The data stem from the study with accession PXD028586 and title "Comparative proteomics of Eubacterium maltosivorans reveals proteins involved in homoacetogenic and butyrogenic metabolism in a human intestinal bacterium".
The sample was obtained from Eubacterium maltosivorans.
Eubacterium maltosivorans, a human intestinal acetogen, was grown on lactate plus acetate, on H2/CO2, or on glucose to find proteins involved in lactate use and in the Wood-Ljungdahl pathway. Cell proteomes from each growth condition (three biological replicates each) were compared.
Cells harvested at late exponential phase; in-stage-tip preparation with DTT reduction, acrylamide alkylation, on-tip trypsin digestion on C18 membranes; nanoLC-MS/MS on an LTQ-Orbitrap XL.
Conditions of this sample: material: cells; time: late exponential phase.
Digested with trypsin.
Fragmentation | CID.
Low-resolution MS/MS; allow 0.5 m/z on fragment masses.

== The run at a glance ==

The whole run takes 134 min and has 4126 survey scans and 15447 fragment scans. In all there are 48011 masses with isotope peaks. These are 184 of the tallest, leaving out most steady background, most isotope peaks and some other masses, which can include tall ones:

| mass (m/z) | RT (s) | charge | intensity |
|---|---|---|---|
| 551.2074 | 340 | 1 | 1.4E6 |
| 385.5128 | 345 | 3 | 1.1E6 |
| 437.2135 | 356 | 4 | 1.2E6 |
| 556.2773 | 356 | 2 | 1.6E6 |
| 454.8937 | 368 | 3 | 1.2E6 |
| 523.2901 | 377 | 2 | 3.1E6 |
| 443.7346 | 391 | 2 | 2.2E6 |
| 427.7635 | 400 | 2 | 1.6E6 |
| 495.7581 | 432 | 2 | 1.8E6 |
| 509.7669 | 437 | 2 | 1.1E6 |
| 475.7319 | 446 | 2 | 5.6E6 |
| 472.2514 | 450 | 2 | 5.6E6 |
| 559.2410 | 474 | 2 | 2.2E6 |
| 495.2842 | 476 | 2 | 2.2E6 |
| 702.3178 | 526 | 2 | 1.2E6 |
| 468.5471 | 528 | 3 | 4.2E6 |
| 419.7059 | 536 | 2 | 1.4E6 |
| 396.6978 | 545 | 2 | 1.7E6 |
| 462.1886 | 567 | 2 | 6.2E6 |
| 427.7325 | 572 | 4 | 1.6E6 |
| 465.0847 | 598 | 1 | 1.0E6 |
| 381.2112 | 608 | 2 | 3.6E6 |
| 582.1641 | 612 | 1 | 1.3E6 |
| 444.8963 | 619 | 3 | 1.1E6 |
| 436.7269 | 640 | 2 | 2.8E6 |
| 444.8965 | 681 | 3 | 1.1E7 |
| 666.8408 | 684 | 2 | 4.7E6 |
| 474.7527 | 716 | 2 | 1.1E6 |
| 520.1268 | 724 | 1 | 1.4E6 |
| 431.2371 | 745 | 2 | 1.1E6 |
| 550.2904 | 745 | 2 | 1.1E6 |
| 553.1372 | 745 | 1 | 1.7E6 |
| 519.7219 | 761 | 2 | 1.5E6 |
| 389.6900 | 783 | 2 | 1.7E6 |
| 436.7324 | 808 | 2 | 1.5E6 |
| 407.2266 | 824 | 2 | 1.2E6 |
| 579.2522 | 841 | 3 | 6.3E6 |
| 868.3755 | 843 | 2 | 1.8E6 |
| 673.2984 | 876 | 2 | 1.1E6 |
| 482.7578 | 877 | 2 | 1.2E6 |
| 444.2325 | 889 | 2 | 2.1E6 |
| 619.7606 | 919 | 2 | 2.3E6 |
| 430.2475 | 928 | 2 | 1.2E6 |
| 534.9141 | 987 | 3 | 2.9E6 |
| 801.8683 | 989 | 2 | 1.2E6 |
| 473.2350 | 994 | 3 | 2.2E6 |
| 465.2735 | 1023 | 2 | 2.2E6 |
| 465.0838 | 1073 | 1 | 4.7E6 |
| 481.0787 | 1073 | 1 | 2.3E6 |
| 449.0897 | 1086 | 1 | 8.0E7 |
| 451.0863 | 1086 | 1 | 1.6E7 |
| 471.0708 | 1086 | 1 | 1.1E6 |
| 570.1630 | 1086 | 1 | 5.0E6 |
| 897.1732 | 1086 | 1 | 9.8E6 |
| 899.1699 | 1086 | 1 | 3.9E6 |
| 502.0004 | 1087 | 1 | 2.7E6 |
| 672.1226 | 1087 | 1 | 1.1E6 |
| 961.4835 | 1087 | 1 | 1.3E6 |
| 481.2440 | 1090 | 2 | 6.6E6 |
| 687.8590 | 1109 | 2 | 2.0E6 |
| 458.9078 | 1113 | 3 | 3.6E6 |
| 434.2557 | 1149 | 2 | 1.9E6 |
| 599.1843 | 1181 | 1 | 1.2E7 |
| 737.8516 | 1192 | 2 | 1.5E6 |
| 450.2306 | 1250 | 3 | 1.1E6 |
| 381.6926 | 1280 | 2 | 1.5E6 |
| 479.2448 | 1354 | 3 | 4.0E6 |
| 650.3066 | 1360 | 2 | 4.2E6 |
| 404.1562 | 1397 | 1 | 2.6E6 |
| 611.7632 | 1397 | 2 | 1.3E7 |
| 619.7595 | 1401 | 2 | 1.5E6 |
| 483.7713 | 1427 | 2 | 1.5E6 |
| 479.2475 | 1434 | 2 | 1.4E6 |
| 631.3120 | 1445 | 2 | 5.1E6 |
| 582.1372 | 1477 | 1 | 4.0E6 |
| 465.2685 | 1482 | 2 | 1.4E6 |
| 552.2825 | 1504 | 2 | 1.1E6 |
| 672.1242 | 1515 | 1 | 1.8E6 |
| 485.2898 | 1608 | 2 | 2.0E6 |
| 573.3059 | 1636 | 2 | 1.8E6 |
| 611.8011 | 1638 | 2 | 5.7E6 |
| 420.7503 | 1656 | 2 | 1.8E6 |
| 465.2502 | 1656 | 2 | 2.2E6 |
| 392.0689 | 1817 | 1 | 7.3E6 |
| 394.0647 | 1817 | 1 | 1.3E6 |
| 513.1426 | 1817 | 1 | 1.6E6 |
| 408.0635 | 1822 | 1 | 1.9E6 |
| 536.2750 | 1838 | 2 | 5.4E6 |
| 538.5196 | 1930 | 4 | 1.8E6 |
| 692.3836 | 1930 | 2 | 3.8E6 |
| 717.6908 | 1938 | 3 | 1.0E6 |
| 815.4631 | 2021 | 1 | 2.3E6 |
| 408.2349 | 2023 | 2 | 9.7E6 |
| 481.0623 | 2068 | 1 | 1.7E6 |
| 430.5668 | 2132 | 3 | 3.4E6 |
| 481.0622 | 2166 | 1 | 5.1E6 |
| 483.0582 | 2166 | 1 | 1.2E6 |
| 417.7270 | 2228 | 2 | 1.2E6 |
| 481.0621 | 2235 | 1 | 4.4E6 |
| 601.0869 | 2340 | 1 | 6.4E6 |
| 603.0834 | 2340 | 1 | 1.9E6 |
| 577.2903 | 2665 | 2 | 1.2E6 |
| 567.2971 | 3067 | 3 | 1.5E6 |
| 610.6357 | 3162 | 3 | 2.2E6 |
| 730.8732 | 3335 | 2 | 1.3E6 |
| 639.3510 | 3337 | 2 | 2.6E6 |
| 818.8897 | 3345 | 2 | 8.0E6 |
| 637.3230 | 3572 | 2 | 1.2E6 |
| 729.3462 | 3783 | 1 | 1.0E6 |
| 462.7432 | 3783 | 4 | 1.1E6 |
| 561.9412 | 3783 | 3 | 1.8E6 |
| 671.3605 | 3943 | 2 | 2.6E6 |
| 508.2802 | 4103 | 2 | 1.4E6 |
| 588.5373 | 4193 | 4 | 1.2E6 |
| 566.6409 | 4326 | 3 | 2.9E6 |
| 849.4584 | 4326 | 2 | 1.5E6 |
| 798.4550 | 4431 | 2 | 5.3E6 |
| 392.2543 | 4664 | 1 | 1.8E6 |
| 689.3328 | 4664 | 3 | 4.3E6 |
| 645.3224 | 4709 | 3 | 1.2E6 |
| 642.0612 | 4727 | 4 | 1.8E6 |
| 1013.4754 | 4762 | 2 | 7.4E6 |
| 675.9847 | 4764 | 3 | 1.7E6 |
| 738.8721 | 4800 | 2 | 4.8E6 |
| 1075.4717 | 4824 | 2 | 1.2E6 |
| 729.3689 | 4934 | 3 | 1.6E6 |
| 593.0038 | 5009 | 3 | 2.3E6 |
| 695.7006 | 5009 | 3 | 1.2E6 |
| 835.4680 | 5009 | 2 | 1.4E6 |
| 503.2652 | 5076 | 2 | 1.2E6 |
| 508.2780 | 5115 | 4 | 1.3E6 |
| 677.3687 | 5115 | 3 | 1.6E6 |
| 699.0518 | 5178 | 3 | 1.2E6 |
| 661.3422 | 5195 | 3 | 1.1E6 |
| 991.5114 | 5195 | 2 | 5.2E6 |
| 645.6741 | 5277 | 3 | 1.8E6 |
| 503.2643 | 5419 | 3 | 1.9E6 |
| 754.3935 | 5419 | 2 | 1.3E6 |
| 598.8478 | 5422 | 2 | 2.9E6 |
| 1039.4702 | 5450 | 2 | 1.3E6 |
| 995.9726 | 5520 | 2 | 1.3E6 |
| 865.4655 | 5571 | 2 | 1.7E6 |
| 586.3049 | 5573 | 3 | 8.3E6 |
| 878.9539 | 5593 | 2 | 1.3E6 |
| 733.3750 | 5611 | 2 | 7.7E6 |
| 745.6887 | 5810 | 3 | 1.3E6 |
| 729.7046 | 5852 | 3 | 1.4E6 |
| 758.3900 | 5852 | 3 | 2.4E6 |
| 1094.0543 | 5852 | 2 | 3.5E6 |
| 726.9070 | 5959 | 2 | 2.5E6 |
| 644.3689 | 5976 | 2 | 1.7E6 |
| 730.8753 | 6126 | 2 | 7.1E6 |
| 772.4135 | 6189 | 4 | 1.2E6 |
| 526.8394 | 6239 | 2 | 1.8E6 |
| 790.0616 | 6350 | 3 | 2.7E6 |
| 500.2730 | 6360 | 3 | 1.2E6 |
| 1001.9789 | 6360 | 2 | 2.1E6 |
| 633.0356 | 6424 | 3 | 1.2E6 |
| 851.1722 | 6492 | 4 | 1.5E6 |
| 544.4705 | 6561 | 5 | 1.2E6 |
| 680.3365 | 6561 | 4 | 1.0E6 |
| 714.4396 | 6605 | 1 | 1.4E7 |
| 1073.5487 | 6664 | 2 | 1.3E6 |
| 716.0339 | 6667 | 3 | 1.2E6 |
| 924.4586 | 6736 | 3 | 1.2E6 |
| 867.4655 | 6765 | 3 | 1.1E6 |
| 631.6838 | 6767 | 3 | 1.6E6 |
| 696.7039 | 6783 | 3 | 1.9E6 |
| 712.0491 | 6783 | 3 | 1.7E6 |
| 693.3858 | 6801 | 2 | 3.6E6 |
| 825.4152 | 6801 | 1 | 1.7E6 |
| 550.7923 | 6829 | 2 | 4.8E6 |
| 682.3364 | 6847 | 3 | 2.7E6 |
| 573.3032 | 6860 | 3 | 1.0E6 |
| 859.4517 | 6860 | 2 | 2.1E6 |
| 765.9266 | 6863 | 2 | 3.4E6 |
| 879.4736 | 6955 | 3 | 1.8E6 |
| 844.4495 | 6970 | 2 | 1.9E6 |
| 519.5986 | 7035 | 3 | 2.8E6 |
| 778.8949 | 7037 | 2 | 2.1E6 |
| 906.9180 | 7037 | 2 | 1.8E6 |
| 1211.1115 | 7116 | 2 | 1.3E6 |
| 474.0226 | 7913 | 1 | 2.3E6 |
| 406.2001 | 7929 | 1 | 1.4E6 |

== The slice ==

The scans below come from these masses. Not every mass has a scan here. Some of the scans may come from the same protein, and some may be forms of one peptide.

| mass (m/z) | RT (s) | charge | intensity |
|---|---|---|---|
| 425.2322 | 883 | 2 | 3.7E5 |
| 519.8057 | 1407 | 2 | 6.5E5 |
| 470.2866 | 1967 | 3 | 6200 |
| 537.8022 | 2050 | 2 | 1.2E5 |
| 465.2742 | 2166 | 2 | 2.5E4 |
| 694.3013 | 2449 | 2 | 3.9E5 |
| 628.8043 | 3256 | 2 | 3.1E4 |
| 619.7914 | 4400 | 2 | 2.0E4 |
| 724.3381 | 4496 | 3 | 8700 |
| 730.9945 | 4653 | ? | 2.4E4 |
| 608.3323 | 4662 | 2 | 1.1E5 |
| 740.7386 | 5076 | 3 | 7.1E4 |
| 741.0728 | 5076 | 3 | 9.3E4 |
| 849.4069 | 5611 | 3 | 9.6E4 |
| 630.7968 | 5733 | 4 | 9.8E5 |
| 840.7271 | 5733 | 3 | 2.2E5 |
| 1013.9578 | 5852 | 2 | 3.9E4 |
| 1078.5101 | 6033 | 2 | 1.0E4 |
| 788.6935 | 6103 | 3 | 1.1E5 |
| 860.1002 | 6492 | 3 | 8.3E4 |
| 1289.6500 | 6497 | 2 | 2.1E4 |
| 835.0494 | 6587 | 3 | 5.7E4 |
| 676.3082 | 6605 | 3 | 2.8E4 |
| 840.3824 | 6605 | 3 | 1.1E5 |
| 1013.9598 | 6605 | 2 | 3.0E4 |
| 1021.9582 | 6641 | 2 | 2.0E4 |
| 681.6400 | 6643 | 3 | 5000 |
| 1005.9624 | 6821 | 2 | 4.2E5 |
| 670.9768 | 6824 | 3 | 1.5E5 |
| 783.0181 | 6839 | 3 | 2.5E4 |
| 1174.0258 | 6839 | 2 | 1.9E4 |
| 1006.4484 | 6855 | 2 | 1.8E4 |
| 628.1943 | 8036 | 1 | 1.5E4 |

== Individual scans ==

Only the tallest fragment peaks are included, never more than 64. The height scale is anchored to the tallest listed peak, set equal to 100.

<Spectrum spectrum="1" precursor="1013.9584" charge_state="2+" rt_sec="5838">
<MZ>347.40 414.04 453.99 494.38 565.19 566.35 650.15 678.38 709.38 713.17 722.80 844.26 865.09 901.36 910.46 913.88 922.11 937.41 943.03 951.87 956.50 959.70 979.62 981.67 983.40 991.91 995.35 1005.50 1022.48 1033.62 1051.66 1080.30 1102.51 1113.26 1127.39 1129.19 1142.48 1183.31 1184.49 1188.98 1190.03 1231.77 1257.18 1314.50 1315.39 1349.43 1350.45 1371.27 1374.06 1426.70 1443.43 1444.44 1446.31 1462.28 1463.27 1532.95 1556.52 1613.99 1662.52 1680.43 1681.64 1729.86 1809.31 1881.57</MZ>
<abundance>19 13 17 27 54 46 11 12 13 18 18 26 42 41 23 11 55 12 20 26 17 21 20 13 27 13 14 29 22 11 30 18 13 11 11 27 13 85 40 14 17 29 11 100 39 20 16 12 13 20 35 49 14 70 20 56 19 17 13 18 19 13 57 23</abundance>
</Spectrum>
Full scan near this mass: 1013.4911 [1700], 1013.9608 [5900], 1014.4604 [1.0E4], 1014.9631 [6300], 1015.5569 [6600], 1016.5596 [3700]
Interpretation: AINDGLEMGM(+15.99)DDAIAFEAK
Confidence: almost certain, 99%
Alternatives: nothing close
Fragment matches:
  1314.50 y12
  1183.31 y11
  1462.28 b14
  922.11 y17++
  565.19 y5
  1444.44 b14-H2O
  865.09 y16++
  901.36 b9
  1184.49 y11 M+1
  1315.39 y12 M+1
  1443.43 y13
  494.38 y4
  844.26 b8
  1349.43 b13
  1463.27 b14 M+1
  1556.52 y14
  1680.43 b16
  713.17 b7
  453.99 b5-NH3
  1350.45 b13 M+1
  414.04 b4
  1662.52 b16-H2O
  678.38 y6

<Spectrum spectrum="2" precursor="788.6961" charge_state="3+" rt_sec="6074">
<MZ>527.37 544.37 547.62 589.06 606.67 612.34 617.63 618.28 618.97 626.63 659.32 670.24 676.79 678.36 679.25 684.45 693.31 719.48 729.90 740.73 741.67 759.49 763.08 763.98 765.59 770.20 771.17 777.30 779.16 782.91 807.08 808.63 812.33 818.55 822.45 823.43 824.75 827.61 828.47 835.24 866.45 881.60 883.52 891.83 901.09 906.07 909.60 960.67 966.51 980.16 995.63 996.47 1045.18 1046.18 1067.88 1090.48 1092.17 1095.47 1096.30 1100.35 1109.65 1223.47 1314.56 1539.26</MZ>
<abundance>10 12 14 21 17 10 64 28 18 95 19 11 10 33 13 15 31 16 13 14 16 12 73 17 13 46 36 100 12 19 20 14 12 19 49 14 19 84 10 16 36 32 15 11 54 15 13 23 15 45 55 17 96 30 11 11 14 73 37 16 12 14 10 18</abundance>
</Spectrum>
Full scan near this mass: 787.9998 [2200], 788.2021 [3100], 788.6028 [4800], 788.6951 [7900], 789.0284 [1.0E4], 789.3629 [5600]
Interpretation: QFGGC(+71.04)FESADQKEGMAAFLEK
Confidence: almost certain, 99%
Alternatives: nothing close
Fragment matches:
  1045.18 y19++ or b19++
  626.63 y11++
  827.61 y15++
  763.08 y14++
  995.63 y9
  901.09 y16++
  866.45 y8
  678.36 y6
  693.31 b6-H2O
  659.32 y17+++
  818.55 y15-H2O++
  782.91 precursor-H2O+++
  996.47 y9 M+1
  719.48 y13++
  906.07 b17-H2O++
  1223.47 b11-H2O
  679.25 y6 M+1
  1109.65 b20++ or y20-H2O++
  812.33 a7
  612.34 b11-H2O++

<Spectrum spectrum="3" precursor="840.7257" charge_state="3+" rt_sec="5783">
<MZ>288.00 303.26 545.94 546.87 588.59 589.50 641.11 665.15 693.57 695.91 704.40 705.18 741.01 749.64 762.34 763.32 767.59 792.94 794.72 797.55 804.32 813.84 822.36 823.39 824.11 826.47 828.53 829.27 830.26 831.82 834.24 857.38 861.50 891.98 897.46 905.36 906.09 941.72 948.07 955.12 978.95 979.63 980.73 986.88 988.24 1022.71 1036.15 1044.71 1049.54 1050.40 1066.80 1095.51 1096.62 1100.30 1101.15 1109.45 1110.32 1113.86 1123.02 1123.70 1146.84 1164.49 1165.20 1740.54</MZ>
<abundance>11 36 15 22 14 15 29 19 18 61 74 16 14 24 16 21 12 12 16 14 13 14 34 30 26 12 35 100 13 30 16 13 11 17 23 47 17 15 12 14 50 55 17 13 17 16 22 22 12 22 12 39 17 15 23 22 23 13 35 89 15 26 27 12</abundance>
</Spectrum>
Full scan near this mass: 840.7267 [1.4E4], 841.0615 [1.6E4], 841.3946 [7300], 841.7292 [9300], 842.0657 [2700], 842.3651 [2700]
Relative to scan 2, the neutral mass is about 156.09 Da heavier. Shifted by that mass, divided by the ion's charge: scan 2's y6 to 834.24 (y7 here), y8 to 1022.71 (y9 here), y11++ to 704.40 (y12++ here), y13++ to 797.55 (y14++ here), y15++ to 905.36 (y16++ here).
Interpretation: QFGGC(+71.04)FESADQKEGMAAFLEKR
Confidence: almost certain, 99%
Alternatives: nothing close
Fragment matches:
  704.40 y12++
  978.95 y17++
  905.36 y16++
  1095.51 b10-H2O
  303.26 y2
  1123.02 y20++
  822.36 b7-H2O
  1164.49 b21-H2O++
  1036.15 b19-H2O++
  1109.45 b20++
  763.32 y6
  1096.62 b10-H2O M+1
  988.24 b18++
  1022.71 y9
  762.34 y13++
  834.24 y7
  797.55 y14++
  741.01 b13-H2O++

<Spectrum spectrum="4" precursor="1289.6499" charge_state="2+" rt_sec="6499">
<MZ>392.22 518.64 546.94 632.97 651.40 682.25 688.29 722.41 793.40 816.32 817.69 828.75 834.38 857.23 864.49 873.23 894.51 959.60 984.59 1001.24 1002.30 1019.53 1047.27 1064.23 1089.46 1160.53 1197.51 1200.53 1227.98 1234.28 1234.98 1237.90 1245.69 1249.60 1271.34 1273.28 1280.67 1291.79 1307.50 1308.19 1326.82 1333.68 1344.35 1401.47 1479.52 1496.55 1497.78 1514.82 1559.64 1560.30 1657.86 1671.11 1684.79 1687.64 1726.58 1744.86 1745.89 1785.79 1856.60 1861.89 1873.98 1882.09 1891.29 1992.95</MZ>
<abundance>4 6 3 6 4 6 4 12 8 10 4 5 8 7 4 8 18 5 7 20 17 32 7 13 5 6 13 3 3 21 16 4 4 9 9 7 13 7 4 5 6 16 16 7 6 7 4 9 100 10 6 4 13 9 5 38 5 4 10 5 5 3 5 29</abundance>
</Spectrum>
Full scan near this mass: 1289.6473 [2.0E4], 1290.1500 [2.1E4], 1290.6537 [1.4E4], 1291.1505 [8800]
Interpretation: LASENATFGQPEVGLGITAGFGGTQR
Confidence: almost certain, 99%
Alternatives: nothing close
Fragment matches:
  1559.64 y16
  1744.86 y18
  1019.53 b10
  1992.95 y20
  1001.24 b10-H2O
  894.51 y9
  1333.68 y14
  1344.35 b13
  1197.51 y24++
  1280.67 precursor-H2O++
  1684.79 b17
  1064.23 y11
  722.41 y7
  1856.60 b19
  816.32 b8-H2O
  1514.82 b15
  1687.64 y17
  834.38 b8
  793.40 y8
  1496.55 b15-H2O
  1401.47 b14
  1160.53 y12-NH3
  1089.46 y22++
  1745.89 y18 M+1
  1873.98 y19-H2O
  1245.69 b12
  1785.79 b18

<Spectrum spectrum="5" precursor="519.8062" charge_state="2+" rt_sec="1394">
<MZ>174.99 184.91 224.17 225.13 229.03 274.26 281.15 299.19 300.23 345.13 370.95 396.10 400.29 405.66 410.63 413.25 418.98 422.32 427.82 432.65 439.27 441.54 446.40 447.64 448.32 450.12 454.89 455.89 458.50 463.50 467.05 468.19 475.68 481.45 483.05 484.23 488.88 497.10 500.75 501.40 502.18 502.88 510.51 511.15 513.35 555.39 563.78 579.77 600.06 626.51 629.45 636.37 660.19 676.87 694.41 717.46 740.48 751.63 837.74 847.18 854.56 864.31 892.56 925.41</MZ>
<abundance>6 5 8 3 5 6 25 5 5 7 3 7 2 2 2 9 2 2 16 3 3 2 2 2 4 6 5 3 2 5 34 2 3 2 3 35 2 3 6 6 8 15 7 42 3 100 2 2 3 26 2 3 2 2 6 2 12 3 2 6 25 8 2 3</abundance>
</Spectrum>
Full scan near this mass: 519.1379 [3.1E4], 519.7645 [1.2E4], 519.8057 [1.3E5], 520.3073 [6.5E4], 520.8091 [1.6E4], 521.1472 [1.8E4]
Interpretation: IANNAPIAVR
Confidence: almost certain, 99%
Alternatives: nothing close
Fragment matches:
  555.39 y5
  511.15 precursor-H2O++
  484.23 b5
  626.51 y6
  281.15 b3-H2O
  854.56 y8
  427.82 y8++
  740.48 y7
  413.25 b4
  864.31 b9
  345.13 y3
  396.10 b4-NH3
  694.41 b7
  174.99 y1
  274.26 y2
  299.19 b3
  925.41 y9

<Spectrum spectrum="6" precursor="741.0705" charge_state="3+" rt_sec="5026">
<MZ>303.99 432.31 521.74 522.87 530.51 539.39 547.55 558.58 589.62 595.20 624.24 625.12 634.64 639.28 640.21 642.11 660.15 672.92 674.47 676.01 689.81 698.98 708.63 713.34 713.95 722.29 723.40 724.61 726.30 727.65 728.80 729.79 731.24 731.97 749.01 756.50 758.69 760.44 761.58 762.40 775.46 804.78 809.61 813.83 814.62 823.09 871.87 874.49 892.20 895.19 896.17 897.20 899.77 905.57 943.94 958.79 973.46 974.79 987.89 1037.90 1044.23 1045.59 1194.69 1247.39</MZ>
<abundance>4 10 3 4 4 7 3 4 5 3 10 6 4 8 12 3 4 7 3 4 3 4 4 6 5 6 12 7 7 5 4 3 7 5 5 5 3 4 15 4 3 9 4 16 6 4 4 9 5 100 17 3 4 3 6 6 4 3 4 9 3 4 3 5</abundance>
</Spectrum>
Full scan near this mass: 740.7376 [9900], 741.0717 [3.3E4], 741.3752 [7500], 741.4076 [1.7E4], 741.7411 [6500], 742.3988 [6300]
Interpretation: GFVKYEPQGAVAVITIDREK isolated at M+1
Confidence: highly likely, 85%
Alternatives: nothing close
Fragment matches:
  895.19 y16++ or b17++
  813.83 y15++
  761.58 y6
  432.31 y3 or b4
  624.24 b12++
  804.78 y15-H2O++
  874.49 y7
  1037.90 b19++
  539.39 b10++
  749.01 y14++
  762.40 y6 M+1

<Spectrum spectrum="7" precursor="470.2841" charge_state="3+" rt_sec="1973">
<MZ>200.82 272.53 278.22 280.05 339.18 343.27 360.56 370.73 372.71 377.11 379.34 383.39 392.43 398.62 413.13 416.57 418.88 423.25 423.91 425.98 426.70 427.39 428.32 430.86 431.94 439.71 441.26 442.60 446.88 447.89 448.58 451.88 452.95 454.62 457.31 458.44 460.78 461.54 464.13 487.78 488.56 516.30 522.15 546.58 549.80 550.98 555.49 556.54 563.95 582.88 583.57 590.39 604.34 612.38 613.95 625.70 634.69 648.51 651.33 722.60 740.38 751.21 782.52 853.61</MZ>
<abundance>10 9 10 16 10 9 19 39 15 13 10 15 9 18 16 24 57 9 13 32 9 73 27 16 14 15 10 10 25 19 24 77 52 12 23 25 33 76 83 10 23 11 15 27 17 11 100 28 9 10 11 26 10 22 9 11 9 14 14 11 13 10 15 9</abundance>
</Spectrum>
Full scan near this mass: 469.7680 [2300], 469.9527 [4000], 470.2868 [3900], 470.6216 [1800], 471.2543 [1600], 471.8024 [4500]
Interpretation: LAGKIANNAPIAVR isolated at M+1
Confidence: about even, 45%
Alternatives: LAGKIAN(+0.98)NAPIAVR (about even, 40%)
A deamidated peptide is hard to tell from a heavier isotope of the unmodified one.
Fragment matches (best match):
  555.49 y5
  464.13 precursor-H2O+++
  427.39 b9++
  370.73 y7++
  556.54 y5 M+1
  458.44 y4
  612.38 y12++
  782.52 b8
  853.61 b9

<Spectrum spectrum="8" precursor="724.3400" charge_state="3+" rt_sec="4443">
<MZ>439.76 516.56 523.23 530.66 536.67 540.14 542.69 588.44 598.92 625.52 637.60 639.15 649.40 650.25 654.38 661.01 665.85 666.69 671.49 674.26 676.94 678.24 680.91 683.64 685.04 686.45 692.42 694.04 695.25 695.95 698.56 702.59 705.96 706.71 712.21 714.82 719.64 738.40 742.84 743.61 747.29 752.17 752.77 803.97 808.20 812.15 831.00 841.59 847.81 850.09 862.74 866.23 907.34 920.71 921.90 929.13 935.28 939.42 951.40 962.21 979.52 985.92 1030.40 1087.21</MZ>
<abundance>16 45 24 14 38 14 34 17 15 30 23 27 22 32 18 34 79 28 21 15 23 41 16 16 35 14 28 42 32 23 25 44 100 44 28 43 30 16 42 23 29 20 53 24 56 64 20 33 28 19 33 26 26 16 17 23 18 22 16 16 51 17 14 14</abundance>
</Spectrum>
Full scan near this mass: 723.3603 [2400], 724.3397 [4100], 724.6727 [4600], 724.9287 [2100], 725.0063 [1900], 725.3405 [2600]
Interpretation: KAINDGLEM(+15.99)GM(+15.99)DDAIAFEAK
Confidence: highly likely, 90%
Alternatives: nothing close
Fragment matches:
  665.85 y12++
  979.52 y9
  678.24 y6
  841.59 b8
  803.97 b15++
  654.38 b12++

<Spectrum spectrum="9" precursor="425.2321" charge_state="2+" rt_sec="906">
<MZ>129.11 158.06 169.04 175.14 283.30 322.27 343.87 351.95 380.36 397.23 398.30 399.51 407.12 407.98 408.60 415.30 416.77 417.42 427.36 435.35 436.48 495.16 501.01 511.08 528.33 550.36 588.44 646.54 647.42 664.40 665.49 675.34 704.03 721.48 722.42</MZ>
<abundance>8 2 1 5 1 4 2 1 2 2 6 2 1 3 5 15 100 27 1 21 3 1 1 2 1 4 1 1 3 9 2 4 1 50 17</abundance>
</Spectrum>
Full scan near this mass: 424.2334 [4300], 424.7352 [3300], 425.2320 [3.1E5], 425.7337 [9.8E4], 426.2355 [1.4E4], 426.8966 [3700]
Interpretation: KGNDIFR
Confidence: almost certain, 99%
Alternatives: nothing close
Fragment matches:
  721.48 y6
  435.35 y3
  722.42 y6 M+1
  415.30 b4
  664.40 y5
  398.30 b4-NH3
  175.14 y1
  322.27 y2
  550.36 y4
  675.34 b6
  436.48 y3 M+1
  397.23 b4-H2O
  665.49 y5 M+1
  528.33 b5

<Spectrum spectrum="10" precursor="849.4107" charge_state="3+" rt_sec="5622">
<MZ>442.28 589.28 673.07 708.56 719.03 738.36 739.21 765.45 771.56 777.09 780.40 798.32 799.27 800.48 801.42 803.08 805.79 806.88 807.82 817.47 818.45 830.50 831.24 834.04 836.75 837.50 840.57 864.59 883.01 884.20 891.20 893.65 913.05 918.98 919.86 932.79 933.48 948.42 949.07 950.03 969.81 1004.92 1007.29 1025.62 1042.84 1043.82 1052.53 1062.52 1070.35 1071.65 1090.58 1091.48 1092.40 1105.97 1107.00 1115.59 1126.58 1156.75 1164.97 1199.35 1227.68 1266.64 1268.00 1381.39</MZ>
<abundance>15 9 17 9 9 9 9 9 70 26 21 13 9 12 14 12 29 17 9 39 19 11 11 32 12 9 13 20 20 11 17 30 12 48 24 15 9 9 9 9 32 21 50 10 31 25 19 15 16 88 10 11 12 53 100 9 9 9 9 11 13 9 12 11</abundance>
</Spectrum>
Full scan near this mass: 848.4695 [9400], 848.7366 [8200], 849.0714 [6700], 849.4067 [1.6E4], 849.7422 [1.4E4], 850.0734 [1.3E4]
Interpretation: SFVAGADIGEM(+15.99)SSLTQAEGEAFGKK
Confidence: highly likely, 90%
Alternatives: nothing close
Fragment matches:
  1107.00 y22++
  1071.65 y21++
  771.56 y23+++
  1007.29 y19++
  1042.84 y20++
  893.65 y17++
  805.79 b16++
  800.48 y15++ or b9-H2O
  1025.62 b21-H2O++
  1156.75 y23++

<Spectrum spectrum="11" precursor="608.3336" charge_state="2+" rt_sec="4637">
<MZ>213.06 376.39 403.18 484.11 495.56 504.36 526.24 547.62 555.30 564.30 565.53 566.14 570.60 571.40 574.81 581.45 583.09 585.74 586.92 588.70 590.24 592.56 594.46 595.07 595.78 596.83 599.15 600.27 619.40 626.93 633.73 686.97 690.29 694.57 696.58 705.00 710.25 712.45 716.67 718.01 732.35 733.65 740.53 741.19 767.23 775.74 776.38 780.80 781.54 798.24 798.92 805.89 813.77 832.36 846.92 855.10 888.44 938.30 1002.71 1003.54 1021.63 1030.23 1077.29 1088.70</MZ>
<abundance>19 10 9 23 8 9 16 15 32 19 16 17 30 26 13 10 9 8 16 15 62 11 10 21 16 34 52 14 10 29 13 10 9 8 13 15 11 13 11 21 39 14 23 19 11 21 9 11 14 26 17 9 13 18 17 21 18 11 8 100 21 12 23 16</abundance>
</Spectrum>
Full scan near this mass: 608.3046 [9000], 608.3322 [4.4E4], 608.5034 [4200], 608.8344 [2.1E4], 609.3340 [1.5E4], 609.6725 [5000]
Interpretation: VIDGVDLDTIR
Confidence: almost certain, 99%
Alternatives: nothing close
Fragment matches:
  1003.54 y9
  732.35 y6
  484.11 b5
  213.06 b2
  888.44 y8
  712.45 b7
  504.36 y4
  694.57 b7-H2O

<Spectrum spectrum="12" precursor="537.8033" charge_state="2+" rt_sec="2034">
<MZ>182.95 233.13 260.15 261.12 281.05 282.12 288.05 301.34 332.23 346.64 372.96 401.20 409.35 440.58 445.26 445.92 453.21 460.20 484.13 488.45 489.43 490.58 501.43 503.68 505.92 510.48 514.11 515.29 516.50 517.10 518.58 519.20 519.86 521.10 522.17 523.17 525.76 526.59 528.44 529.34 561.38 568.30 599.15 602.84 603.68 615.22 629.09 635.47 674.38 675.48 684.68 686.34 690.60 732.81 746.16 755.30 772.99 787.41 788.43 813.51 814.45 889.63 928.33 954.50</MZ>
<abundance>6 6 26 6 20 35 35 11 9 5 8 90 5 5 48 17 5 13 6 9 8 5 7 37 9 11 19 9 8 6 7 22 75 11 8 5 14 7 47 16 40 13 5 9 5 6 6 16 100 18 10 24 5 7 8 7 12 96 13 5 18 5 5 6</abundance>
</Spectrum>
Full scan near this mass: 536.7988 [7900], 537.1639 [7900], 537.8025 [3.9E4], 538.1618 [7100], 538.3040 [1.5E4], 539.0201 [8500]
Interpretation: C(+71.04)LIITGAGQK
Confidence: almost certain, 99%
Alternatives: nothing close
Fragment matches:
  674.38 y7
  787.41 y8
  401.20 b3
  528.44 precursor-H2O++
  561.38 y6
  288.05 b2
  260.15 a2
  281.05 y6++
  675.48 y7 M+1
  788.43 y8 M+1
  460.20 y5
  332.23 y3
  615.22 b5
  928.33 b9

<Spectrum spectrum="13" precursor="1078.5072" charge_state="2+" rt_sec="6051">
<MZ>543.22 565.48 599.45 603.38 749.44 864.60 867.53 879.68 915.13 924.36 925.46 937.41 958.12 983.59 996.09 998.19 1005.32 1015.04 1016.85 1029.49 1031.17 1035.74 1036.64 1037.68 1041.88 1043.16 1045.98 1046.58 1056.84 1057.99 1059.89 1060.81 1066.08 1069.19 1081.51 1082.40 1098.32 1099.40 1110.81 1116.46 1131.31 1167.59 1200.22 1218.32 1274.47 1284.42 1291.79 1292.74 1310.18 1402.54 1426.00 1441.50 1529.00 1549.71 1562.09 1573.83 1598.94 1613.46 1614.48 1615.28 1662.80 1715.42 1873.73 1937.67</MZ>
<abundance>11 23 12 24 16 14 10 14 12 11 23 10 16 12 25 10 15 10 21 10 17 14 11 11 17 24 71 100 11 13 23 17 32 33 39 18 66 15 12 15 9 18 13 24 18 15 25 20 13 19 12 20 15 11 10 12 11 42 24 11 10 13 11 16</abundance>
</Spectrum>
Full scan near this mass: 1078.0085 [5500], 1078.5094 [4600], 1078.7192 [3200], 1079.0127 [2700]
Interpretation: KAIN(+0.98)DGLEM(+15.99)GMDDAIAFEAK
Confidence: about even, 55%
Alternatives: KAINDGLEM(+15.99)GMDDAIAFEAK isolated at M+1 (less likely, 5%)
A deamidated peptide is hard to tell from a heavier isotope of the unmodified one.
Fragment matches (best match):
  1046.58 b10
  1613.46 y15
  1069.19 precursor-H2O++
  1614.48 y15 M+1
  565.48 y5
  1167.59 y11
  749.44 y7
  864.60 y8
  1573.83 b15-H2O
  1110.81 y10
  543.22 b5
  1029.49 b10-NH3
  1662.80 b16

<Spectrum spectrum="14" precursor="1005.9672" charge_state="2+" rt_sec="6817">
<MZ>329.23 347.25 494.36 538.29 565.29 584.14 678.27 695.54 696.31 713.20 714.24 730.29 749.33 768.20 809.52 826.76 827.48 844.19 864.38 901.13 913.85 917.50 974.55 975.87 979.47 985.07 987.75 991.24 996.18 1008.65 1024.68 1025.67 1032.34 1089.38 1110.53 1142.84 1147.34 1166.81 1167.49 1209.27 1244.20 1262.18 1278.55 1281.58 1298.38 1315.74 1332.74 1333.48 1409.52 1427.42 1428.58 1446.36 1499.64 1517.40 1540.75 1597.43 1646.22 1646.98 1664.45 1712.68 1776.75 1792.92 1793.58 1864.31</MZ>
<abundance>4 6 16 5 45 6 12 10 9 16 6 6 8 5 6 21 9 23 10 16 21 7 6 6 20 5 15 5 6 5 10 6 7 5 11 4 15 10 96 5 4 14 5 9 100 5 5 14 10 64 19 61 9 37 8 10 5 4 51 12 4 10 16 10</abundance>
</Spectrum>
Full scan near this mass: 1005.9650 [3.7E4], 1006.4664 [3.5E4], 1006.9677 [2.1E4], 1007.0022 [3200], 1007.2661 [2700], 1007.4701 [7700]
Against scan 1, the neutral mass is about 15.98 Da lighter. Recurring here: scan 1's b7, b8, b9, y4, y5 and y6. Shifted by that mass: scan 1's b13 to 1333.48, b14 to 1446.36, b16 to 1664.45, y11 to 1167.49, y12 to 1298.38.
Interpretation: AINDGLEMGMDDAIAFEAK
Confidence: almost certain, 99%
Alternatives: nothing close
Fragment matches:
  1298.38 y12
  1167.49 y11
  1427.42 y13
  1446.36 b14
  1664.45 b16
  565.29 y5
  1517.40 b15
  844.19 b8
  913.85 y17++
  979.47 y9
  1428.58 y13 M+1
  494.36 y4
  713.20 b7
  901.13 b9
  1793.58 b17
  1147.34 b11
  1262.18 b12
  1333.48 b13
  678.27 y6
  1712.68 y16
  1110.53 y10
  1597.43 y15
  864.38 y8
  1409.52 y13-H2O
  1499.64 b15-H2O
  1540.75 y14
  749.33 y7
  1032.34 b10
  584.14 b6
  347.25 y3
  1776.75 b17-NH3
  1244.20 b12-H2O
  329.23 y3-H2O

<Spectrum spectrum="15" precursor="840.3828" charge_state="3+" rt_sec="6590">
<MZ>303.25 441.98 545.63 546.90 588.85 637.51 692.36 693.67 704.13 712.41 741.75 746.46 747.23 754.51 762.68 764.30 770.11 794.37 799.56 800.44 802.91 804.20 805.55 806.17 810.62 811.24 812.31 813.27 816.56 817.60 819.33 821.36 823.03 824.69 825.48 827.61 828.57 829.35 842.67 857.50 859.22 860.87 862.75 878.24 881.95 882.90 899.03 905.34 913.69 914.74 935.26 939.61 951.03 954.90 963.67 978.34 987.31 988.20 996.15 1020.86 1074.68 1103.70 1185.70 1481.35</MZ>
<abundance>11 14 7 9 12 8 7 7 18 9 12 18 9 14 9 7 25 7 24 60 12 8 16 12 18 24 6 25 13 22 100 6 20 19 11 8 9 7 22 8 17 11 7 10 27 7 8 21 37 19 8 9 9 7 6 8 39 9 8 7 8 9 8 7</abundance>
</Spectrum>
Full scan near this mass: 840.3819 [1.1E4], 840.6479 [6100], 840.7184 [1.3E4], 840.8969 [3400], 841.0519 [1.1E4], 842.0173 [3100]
Interpretation: (-17.03)-QFGGC(+71.04)FESADQKEGM(+15.99)AAFLEKR
Confidence: highly likely, 90%
Alternatives: nothing close
Fragment matches:
  987.31 y17++
  913.69 y16++
  770.11 y13++ or b14++
  746.46 y6-NH3
  805.55 y14++
  754.51 y20+++
  816.56 y7-H2O
  741.75 b13++
  303.25 y2
  712.41 y12++
  692.36 y5

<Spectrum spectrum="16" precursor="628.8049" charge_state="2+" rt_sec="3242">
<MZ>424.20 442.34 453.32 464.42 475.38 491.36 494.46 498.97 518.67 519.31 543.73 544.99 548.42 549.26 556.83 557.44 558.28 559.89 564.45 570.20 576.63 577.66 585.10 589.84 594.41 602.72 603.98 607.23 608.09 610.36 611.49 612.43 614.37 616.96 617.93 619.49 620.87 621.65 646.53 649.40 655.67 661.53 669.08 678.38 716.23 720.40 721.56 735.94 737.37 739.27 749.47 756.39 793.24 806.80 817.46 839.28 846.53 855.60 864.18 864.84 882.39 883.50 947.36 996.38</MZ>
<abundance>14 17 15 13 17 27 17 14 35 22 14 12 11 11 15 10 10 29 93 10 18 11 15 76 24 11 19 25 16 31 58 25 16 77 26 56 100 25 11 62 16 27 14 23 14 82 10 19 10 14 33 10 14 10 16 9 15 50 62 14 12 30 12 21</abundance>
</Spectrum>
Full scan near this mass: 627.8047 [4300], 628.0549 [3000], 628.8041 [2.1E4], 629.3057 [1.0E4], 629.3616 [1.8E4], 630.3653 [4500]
Interpretation: EMLYAC(+71.04)TNIK
Confidence: almost certain, 99%
Alternatives: nothing close
Fragment matches:
  564.45 y9++
  720.40 y6
  649.40 y5
  883.50 y7
  519.31 b4-H2O
  475.38 y4
  498.97 y8++
  721.56 y6 M+1

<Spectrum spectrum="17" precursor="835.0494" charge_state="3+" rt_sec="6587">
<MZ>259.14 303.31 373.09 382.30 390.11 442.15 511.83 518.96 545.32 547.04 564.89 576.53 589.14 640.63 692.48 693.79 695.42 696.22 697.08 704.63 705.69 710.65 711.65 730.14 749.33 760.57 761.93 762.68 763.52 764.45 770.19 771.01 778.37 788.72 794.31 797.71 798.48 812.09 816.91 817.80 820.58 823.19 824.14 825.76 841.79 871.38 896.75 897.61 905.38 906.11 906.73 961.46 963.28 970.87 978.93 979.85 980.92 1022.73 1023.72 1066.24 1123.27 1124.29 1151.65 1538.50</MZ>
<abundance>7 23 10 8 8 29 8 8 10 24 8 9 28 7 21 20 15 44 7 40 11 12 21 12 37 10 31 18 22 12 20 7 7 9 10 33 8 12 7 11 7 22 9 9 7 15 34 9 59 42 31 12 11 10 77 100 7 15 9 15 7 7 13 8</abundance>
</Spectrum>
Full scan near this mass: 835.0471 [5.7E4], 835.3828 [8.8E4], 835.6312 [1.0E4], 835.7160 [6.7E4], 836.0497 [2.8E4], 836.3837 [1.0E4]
Relative to scan 15, this peptide measures about 16.00 Da lighter. Shared peaks include that scan's y2 and y5. Shifted by that mass, divided by the ion's charge: scan 15's y12++ to 704.63, y14++ to 797.71, y16++ to 905.38, y17++ to 978.93, y20+++ to 749.33.
Interpretation: (-17.03)-QFGGC(+71.04)FESADQKEGMAAFLEKR
Confidence: almost certain, 99%
Alternatives: nothing close
Fragment matches:
  979.85 b18++
  978.93 y17++
  905.38 y16++
  704.63 y12++
  749.33 y20+++
  797.71 y14++
  906.73 b17++
  761.93 y13++
  547.04 b5
  303.31 y2
  763.52 y6
  823.19 b7
  692.48 y5
  770.19 b14++
  1022.73 y9
  1066.24 y18++
  695.42 y12-H2O++
  1151.65 y10
  764.45 y6 M+1
  730.14 y19+++
  963.28 b9-H2O
  970.87 b18-H2O++ or y17-NH3++
  545.32 y4
  373.09 b4
  824.14 b7 M+1
  576.53 y10++
  1023.72 y9 M+1
  511.83 y9++
  382.30 y6++
  1538.50 b14
  640.63 y11++
  1123.27 y20++
  259.14 b2

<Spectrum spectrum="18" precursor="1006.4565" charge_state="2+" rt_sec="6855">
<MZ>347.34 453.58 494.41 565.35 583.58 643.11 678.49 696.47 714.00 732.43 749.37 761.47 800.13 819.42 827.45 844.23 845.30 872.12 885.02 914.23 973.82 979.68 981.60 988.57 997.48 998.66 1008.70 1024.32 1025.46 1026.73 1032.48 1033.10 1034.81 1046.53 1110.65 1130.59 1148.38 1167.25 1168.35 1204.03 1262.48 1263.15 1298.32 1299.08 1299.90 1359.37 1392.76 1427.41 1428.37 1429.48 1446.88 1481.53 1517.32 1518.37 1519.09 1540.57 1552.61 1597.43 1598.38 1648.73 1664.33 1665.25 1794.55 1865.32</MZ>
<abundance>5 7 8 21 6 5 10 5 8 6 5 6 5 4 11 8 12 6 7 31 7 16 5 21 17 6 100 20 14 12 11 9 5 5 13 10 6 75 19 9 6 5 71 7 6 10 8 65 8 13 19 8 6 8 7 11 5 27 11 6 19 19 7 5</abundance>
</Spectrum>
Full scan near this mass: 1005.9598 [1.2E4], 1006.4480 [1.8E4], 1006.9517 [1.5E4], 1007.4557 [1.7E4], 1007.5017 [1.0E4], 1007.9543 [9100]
Compared with scan 14, the neutral mass is about 0.98 Da heavier. The peaks in common include scan 14's y7, y10, y11, y12, y13, y14, y15 and y17++.
Interpretation: AIN(+0.98)DGLEMGMDDAIAFEAK
Confidence: highly likely, 85%
Alternatives: AINDGLEMGMDDAIAFEAK isolated at M+1 (less likely, 5%)
A deamidated peptide is hard to tell from a heavier isotope of the unmodified one.
Fragment matches (best match):
  1167.25 y11
  1298.32 y12
  1427.41 y13
  914.23 y17++
  1597.43 y15
  565.35 y5
  1168.35 y11 M+1
  997.48 precursor-H2O++
  1429.48 b14-H2O
  1110.65 y10
  845.30 b8
  827.45 b8-H2O
  1540.57 y14
  1598.38 y15 M+1
  678.49 y6
  1033.10 b10
  1518.37 b15
  1428.37 y13 M+1
  1794.55 b17
  1648.73 b16-NH3
  732.43 y7-NH3
  1148.38 b11
  749.37 y7

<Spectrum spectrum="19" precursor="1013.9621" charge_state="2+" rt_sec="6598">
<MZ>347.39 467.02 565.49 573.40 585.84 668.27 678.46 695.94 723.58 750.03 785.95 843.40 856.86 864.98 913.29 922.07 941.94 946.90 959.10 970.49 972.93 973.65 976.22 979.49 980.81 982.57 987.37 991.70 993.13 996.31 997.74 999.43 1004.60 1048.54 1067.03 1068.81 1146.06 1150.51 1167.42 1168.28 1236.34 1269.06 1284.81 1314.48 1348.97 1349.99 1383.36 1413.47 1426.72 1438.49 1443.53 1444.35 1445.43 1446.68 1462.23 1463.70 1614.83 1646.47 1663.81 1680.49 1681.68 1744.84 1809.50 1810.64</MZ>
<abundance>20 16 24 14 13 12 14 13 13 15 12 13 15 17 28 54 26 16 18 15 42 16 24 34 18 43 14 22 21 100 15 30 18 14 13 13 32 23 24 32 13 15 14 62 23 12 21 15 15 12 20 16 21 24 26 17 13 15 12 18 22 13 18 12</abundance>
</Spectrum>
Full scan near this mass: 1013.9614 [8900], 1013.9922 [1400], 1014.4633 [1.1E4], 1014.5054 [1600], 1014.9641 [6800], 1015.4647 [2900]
Same precursor as scan 1, but 13 min later. A modification may sit on another residue here, which would move the fragments between the two sites. Recurring here: that scan's b16, y6, y12, y13, y16++ and y17++.
Interpretation: AINDGLEM(+15.99)GMDDAIAFEAK
Confidence: almost certain, 98%
Alternatives: nothing close
Fragment matches:
  1314.48 y12
  922.07 y17++
  979.49 y9
  1167.42 y11
  1150.51 y11-NH3
  1681.68 b16 M+1
  1445.43 b14-NH3
  1443.53 y13
  1809.50 b17
  1680.49 b16
  864.98 y16++
  1444.35 y13 M+1
  1048.54 b10
  678.46 y6
  843.40 b8-NH3
  1810.64 b17 M+1

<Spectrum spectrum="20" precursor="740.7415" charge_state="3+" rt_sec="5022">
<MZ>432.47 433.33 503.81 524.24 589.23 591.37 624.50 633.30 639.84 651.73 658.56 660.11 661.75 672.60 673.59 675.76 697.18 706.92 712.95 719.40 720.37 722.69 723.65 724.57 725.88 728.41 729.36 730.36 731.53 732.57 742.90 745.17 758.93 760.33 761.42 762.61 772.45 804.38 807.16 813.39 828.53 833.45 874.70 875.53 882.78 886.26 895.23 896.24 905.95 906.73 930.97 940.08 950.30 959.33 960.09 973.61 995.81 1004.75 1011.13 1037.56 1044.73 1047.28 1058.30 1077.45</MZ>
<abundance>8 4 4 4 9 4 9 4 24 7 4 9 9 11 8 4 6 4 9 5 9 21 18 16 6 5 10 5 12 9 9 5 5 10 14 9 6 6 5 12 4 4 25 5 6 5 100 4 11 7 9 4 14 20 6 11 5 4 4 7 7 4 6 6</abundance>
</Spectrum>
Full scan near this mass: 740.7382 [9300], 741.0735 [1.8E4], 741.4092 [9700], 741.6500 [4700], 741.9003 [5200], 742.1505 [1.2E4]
Interpretation: GFVKYEPQGAVAVITIDREK
Confidence: almost certain, 99%
Alternatives: nothing close
Fragment matches:
  895.23 y16++ or b17++
  874.70 y7
  639.84 y17+++
  959.33 y17++
  761.42 y6
  813.39 y15++
  973.61 y8
  624.50 b12++
  589.23 b11++
  1037.56 b19++
  1044.73 y9
  1077.45 b10
  875.53 y7 M+1

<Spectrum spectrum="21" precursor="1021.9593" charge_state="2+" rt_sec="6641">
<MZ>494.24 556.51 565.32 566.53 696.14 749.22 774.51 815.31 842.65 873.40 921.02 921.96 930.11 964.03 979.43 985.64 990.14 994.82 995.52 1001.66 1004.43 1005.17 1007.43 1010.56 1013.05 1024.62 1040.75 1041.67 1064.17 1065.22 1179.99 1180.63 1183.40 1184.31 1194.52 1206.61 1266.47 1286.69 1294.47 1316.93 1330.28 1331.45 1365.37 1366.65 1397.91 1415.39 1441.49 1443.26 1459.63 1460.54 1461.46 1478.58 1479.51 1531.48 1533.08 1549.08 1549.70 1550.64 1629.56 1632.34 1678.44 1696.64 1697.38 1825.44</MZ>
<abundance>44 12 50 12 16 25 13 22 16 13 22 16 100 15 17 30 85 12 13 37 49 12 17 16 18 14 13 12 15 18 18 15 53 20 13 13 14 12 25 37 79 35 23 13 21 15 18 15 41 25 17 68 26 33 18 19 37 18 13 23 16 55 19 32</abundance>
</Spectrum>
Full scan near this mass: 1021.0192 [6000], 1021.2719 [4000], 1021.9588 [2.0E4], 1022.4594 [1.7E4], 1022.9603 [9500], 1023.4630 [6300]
Against scan 19, the neutral mass is about 15.99 Da heavier. Shared peaks include that scan's y9. Shifted by that mass, divided by the ion's charge: scan 19's b16 to 1696.64, y11 to 1183.40, y12 to 1330.28, y13 to 1459.63, y17++ to 930.11.
Interpretation: AINDGLEM(+15.99)GM(+15.99)DDAIAFEAK
Confidence: almost certain, 99%
Alternatives: nothing close
Fragment matches:
  930.11 y17++
  1330.28 y12
  1478.58 b14
  1696.64 b16
  1183.40 y11
  565.32 y5
  494.24 y4
  1459.63 y13
  1549.70 b15
  1331.45 y12 M+1
  1479.51 b14 M+1
  1294.47 b12
  749.22 y7
  1365.37 b13
  815.31 y15++
  921.02 y17-H2O++
  1184.31 y11 M+1
  1441.49 y13-H2O
  1013.05 precursor-H2O++
  1550.64 b15 M+1
  979.43 y9
  696.14 b7-NH3
  1266.47 a12
  1629.56 y15

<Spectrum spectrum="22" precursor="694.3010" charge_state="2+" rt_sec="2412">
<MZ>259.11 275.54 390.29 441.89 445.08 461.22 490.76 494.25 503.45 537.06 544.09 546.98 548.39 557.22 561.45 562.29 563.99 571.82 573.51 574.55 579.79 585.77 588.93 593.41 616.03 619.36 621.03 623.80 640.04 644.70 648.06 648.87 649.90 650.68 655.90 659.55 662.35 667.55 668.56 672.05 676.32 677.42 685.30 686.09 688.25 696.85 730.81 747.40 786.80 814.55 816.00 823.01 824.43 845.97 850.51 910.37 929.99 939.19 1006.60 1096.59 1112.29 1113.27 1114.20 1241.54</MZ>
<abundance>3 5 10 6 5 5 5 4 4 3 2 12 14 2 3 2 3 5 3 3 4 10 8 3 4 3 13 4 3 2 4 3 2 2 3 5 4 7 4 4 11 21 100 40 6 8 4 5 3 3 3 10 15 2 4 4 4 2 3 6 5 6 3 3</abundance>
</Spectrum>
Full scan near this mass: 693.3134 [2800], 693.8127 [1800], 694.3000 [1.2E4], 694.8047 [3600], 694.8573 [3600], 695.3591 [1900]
Interpretation: QFGGC(+71.04)FESADQK
Confidence: almost certain, 99%
Alternatives: nothing close
Fragment matches:
  685.30 precursor-H2O++
  677.42 y6
  824.43 y7
  548.39 y5
  390.29 y3 or b4
  461.22 y4
  910.37 b8-NH3
  1241.54 b11
  259.11 b2-NH3

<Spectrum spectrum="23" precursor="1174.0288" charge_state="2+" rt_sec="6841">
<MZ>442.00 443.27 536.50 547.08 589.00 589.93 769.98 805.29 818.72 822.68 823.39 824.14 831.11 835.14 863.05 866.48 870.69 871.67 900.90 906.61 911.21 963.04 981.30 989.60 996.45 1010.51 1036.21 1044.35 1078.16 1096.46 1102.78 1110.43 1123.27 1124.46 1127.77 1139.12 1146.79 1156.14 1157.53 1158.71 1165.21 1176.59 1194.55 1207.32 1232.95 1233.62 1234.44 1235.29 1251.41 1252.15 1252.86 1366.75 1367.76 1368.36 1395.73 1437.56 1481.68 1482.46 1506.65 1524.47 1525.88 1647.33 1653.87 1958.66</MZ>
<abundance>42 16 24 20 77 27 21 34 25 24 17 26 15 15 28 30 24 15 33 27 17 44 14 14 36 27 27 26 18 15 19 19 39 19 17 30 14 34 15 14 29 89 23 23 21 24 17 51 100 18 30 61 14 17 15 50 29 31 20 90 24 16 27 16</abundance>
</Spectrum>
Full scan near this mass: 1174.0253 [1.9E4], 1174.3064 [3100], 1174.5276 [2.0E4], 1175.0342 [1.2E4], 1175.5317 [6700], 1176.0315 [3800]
Relative to scan 17, the neutral mass is about 156.08 Da lighter. Recurring here: that scan's b5, b7, b14++ and b17++. Shifted by that mass, divided by the ion's charge: scan 17's y5 to 536.50 (y4 here), y9 to 866.48 (y8 here), y17++ to 900.90 (y16++ here).
Interpretation: (-17.03)-QFGGC(+71.04)FESADQKEGMAAFLEK
Confidence: almost certain, 99%
Alternatives: nothing close
Fragment matches:
  1251.41 y11
  1524.47 y14
  1366.75 y12
  1437.56 y13
  1123.27 y10
  805.29 b7-H2O
  900.90 y16++
  866.48 y8
  1165.21 precursor-H2O++
  1481.68 b13
  1653.87 y15
  906.61 b17++
  536.50 y4
  1233.62 y11-H2O
  1207.32 b11-NH3
  769.98 b14++
  547.08 b5
  1506.65 y14-H2O
  1124.46 y10 M+1
  1234.44 y11-H2O M+1
  823.39 b7
  1958.66 b18
  1096.46 b10
  981.30 b9
  1367.76 y12 M+1

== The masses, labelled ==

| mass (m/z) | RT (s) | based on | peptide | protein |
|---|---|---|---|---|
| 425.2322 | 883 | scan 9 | KGNDIFR | short-chain-enoyl-CoA hydratase (A0A4P9CAJ7) |
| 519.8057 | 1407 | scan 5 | IANNAPIAVR | short-chain-enoyl-CoA hydratase (A0A4P9CAJ7) |
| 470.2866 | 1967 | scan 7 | LAGKIANNAPIAVR isolated at M+1 (uncertain) | short-chain-enoyl-CoA hydratase (A0A4P9CAJ7) |
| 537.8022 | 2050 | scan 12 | C(+71.04)LIITGAGQK | short-chain-enoyl-CoA hydratase (A0A4P9CAJ7) |
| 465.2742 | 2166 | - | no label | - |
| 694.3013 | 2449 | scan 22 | QFGGC(+71.04)FESADQK | short-chain-enoyl-CoA hydratase (A0A4P9CAJ7) |
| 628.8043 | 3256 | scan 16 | EMLYAC(+71.04)TNIK | short-chain-enoyl-CoA hydratase (A0A4P9CAJ7) |
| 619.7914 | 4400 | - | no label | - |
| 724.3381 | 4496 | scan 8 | KAINDGLEM(+15.99)GM(+15.99)DDAIAFEAK | short-chain-enoyl-CoA hydratase (A0A4P9CAJ7) |
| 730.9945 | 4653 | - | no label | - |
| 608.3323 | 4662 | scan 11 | VIDGVDLDTIR | short-chain-enoyl-CoA hydratase (A0A4P9CAJ7) |
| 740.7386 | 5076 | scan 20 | GFVKYEPQGAVAVITIDREK | short-chain-enoyl-CoA hydratase (A0A4P9CAJ7) |
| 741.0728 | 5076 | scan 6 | GFVKYEPQGAVAVITIDREK isolated at M+1 | short-chain-enoyl-CoA hydratase (A0A4P9CAJ7) |
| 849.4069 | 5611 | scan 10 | SFVAGADIGEM(+15.99)SSLTQAEGEAFGKK | short-chain-enoyl-CoA hydratase (A0A4P9CAJ7) |
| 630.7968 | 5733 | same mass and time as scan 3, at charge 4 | QFGGC(+71.04)FESADQKEGMAAFLEKR | short-chain-enoyl-CoA hydratase (A0A4P9CAJ7) |
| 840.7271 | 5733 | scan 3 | QFGGC(+71.04)FESADQKEGMAAFLEKR | short-chain-enoyl-CoA hydratase (A0A4P9CAJ7) |
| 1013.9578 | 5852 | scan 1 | AINDGLEMGM(+15.99)DDAIAFEAK | short-chain-enoyl-CoA hydratase (A0A4P9CAJ7) |
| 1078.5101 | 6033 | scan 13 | KAIN(+0.98)DGLEM(+15.99)GMDDAIAFEAK (uncertain) | short-chain-enoyl-CoA hydratase (A0A4P9CAJ7), if the peptide is right |
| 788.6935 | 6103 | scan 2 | QFGGC(+71.04)FESADQKEGMAAFLEK | short-chain-enoyl-CoA hydratase (A0A4P9CAJ7) |
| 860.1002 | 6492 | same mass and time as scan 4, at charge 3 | LASENATFGQPEVGLGITAGFGGTQR | short-chain-enoyl-CoA hydratase (A0A4P9CAJ7) |
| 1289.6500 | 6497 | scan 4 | LASENATFGQPEVGLGITAGFGGTQR | short-chain-enoyl-CoA hydratase (A0A4P9CAJ7) |
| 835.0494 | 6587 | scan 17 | (-17.03)-QFGGC(+71.04)FESADQKEGMAAFLEKR | short-chain-enoyl-CoA hydratase (A0A4P9CAJ7) |
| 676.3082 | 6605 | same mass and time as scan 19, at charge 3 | AINDGLEM(+15.99)GMDDAIAFEAK | short-chain-enoyl-CoA hydratase (A0A4P9CAJ7) |
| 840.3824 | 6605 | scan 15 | (-17.03)-QFGGC(+71.04)FESADQKEGM(+15.99)AAFLEKR | short-chain-enoyl-CoA hydratase (A0A4P9CAJ7) |
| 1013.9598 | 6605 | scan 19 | AINDGLEM(+15.99)GMDDAIAFEAK | short-chain-enoyl-CoA hydratase (A0A4P9CAJ7) |
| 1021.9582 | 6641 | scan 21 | AINDGLEM(+15.99)GM(+15.99)DDAIAFEAK | short-chain-enoyl-CoA hydratase (A0A4P9CAJ7) |
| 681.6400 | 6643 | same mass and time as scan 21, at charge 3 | AINDGLEM(+15.99)GM(+15.99)DDAIAFEAK | short-chain-enoyl-CoA hydratase (A0A4P9CAJ7) |
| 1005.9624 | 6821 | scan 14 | AINDGLEMGMDDAIAFEAK | short-chain-enoyl-CoA hydratase (A0A4P9CAJ7) |
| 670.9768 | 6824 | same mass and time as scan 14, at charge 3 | AINDGLEMGMDDAIAFEAK | short-chain-enoyl-CoA hydratase (A0A4P9CAJ7) |
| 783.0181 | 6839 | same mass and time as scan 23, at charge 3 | (-17.03)-QFGGC(+71.04)FESADQKEGMAAFLEK | short-chain-enoyl-CoA hydratase (A0A4P9CAJ7) |
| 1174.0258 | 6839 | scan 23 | (-17.03)-QFGGC(+71.04)FESADQKEGMAAFLEK | short-chain-enoyl-CoA hydratase (A0A4P9CAJ7) |
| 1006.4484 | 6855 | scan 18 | AIN(+0.98)DGLEMGMDDAIAFEAK | short-chain-enoyl-CoA hydratase (A0A4P9CAJ7) |
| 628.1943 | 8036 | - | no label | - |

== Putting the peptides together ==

- Scans 1, 2, 3, 4, 5, 6, 7, 8, 9, 10, 11, 12, 14, 15, 16, 17, 18, 19, 20, 21, 22 and 23: 14 peptides of short-chain-enoyl-CoA hydratase (CPZ25_015200, A0A4P9CAJ7). These scans cover residues 2-21, 37-88, 120-145, 157-166, 192-205 and 209-250 of its 258 residues. Scan 13 may belong here too.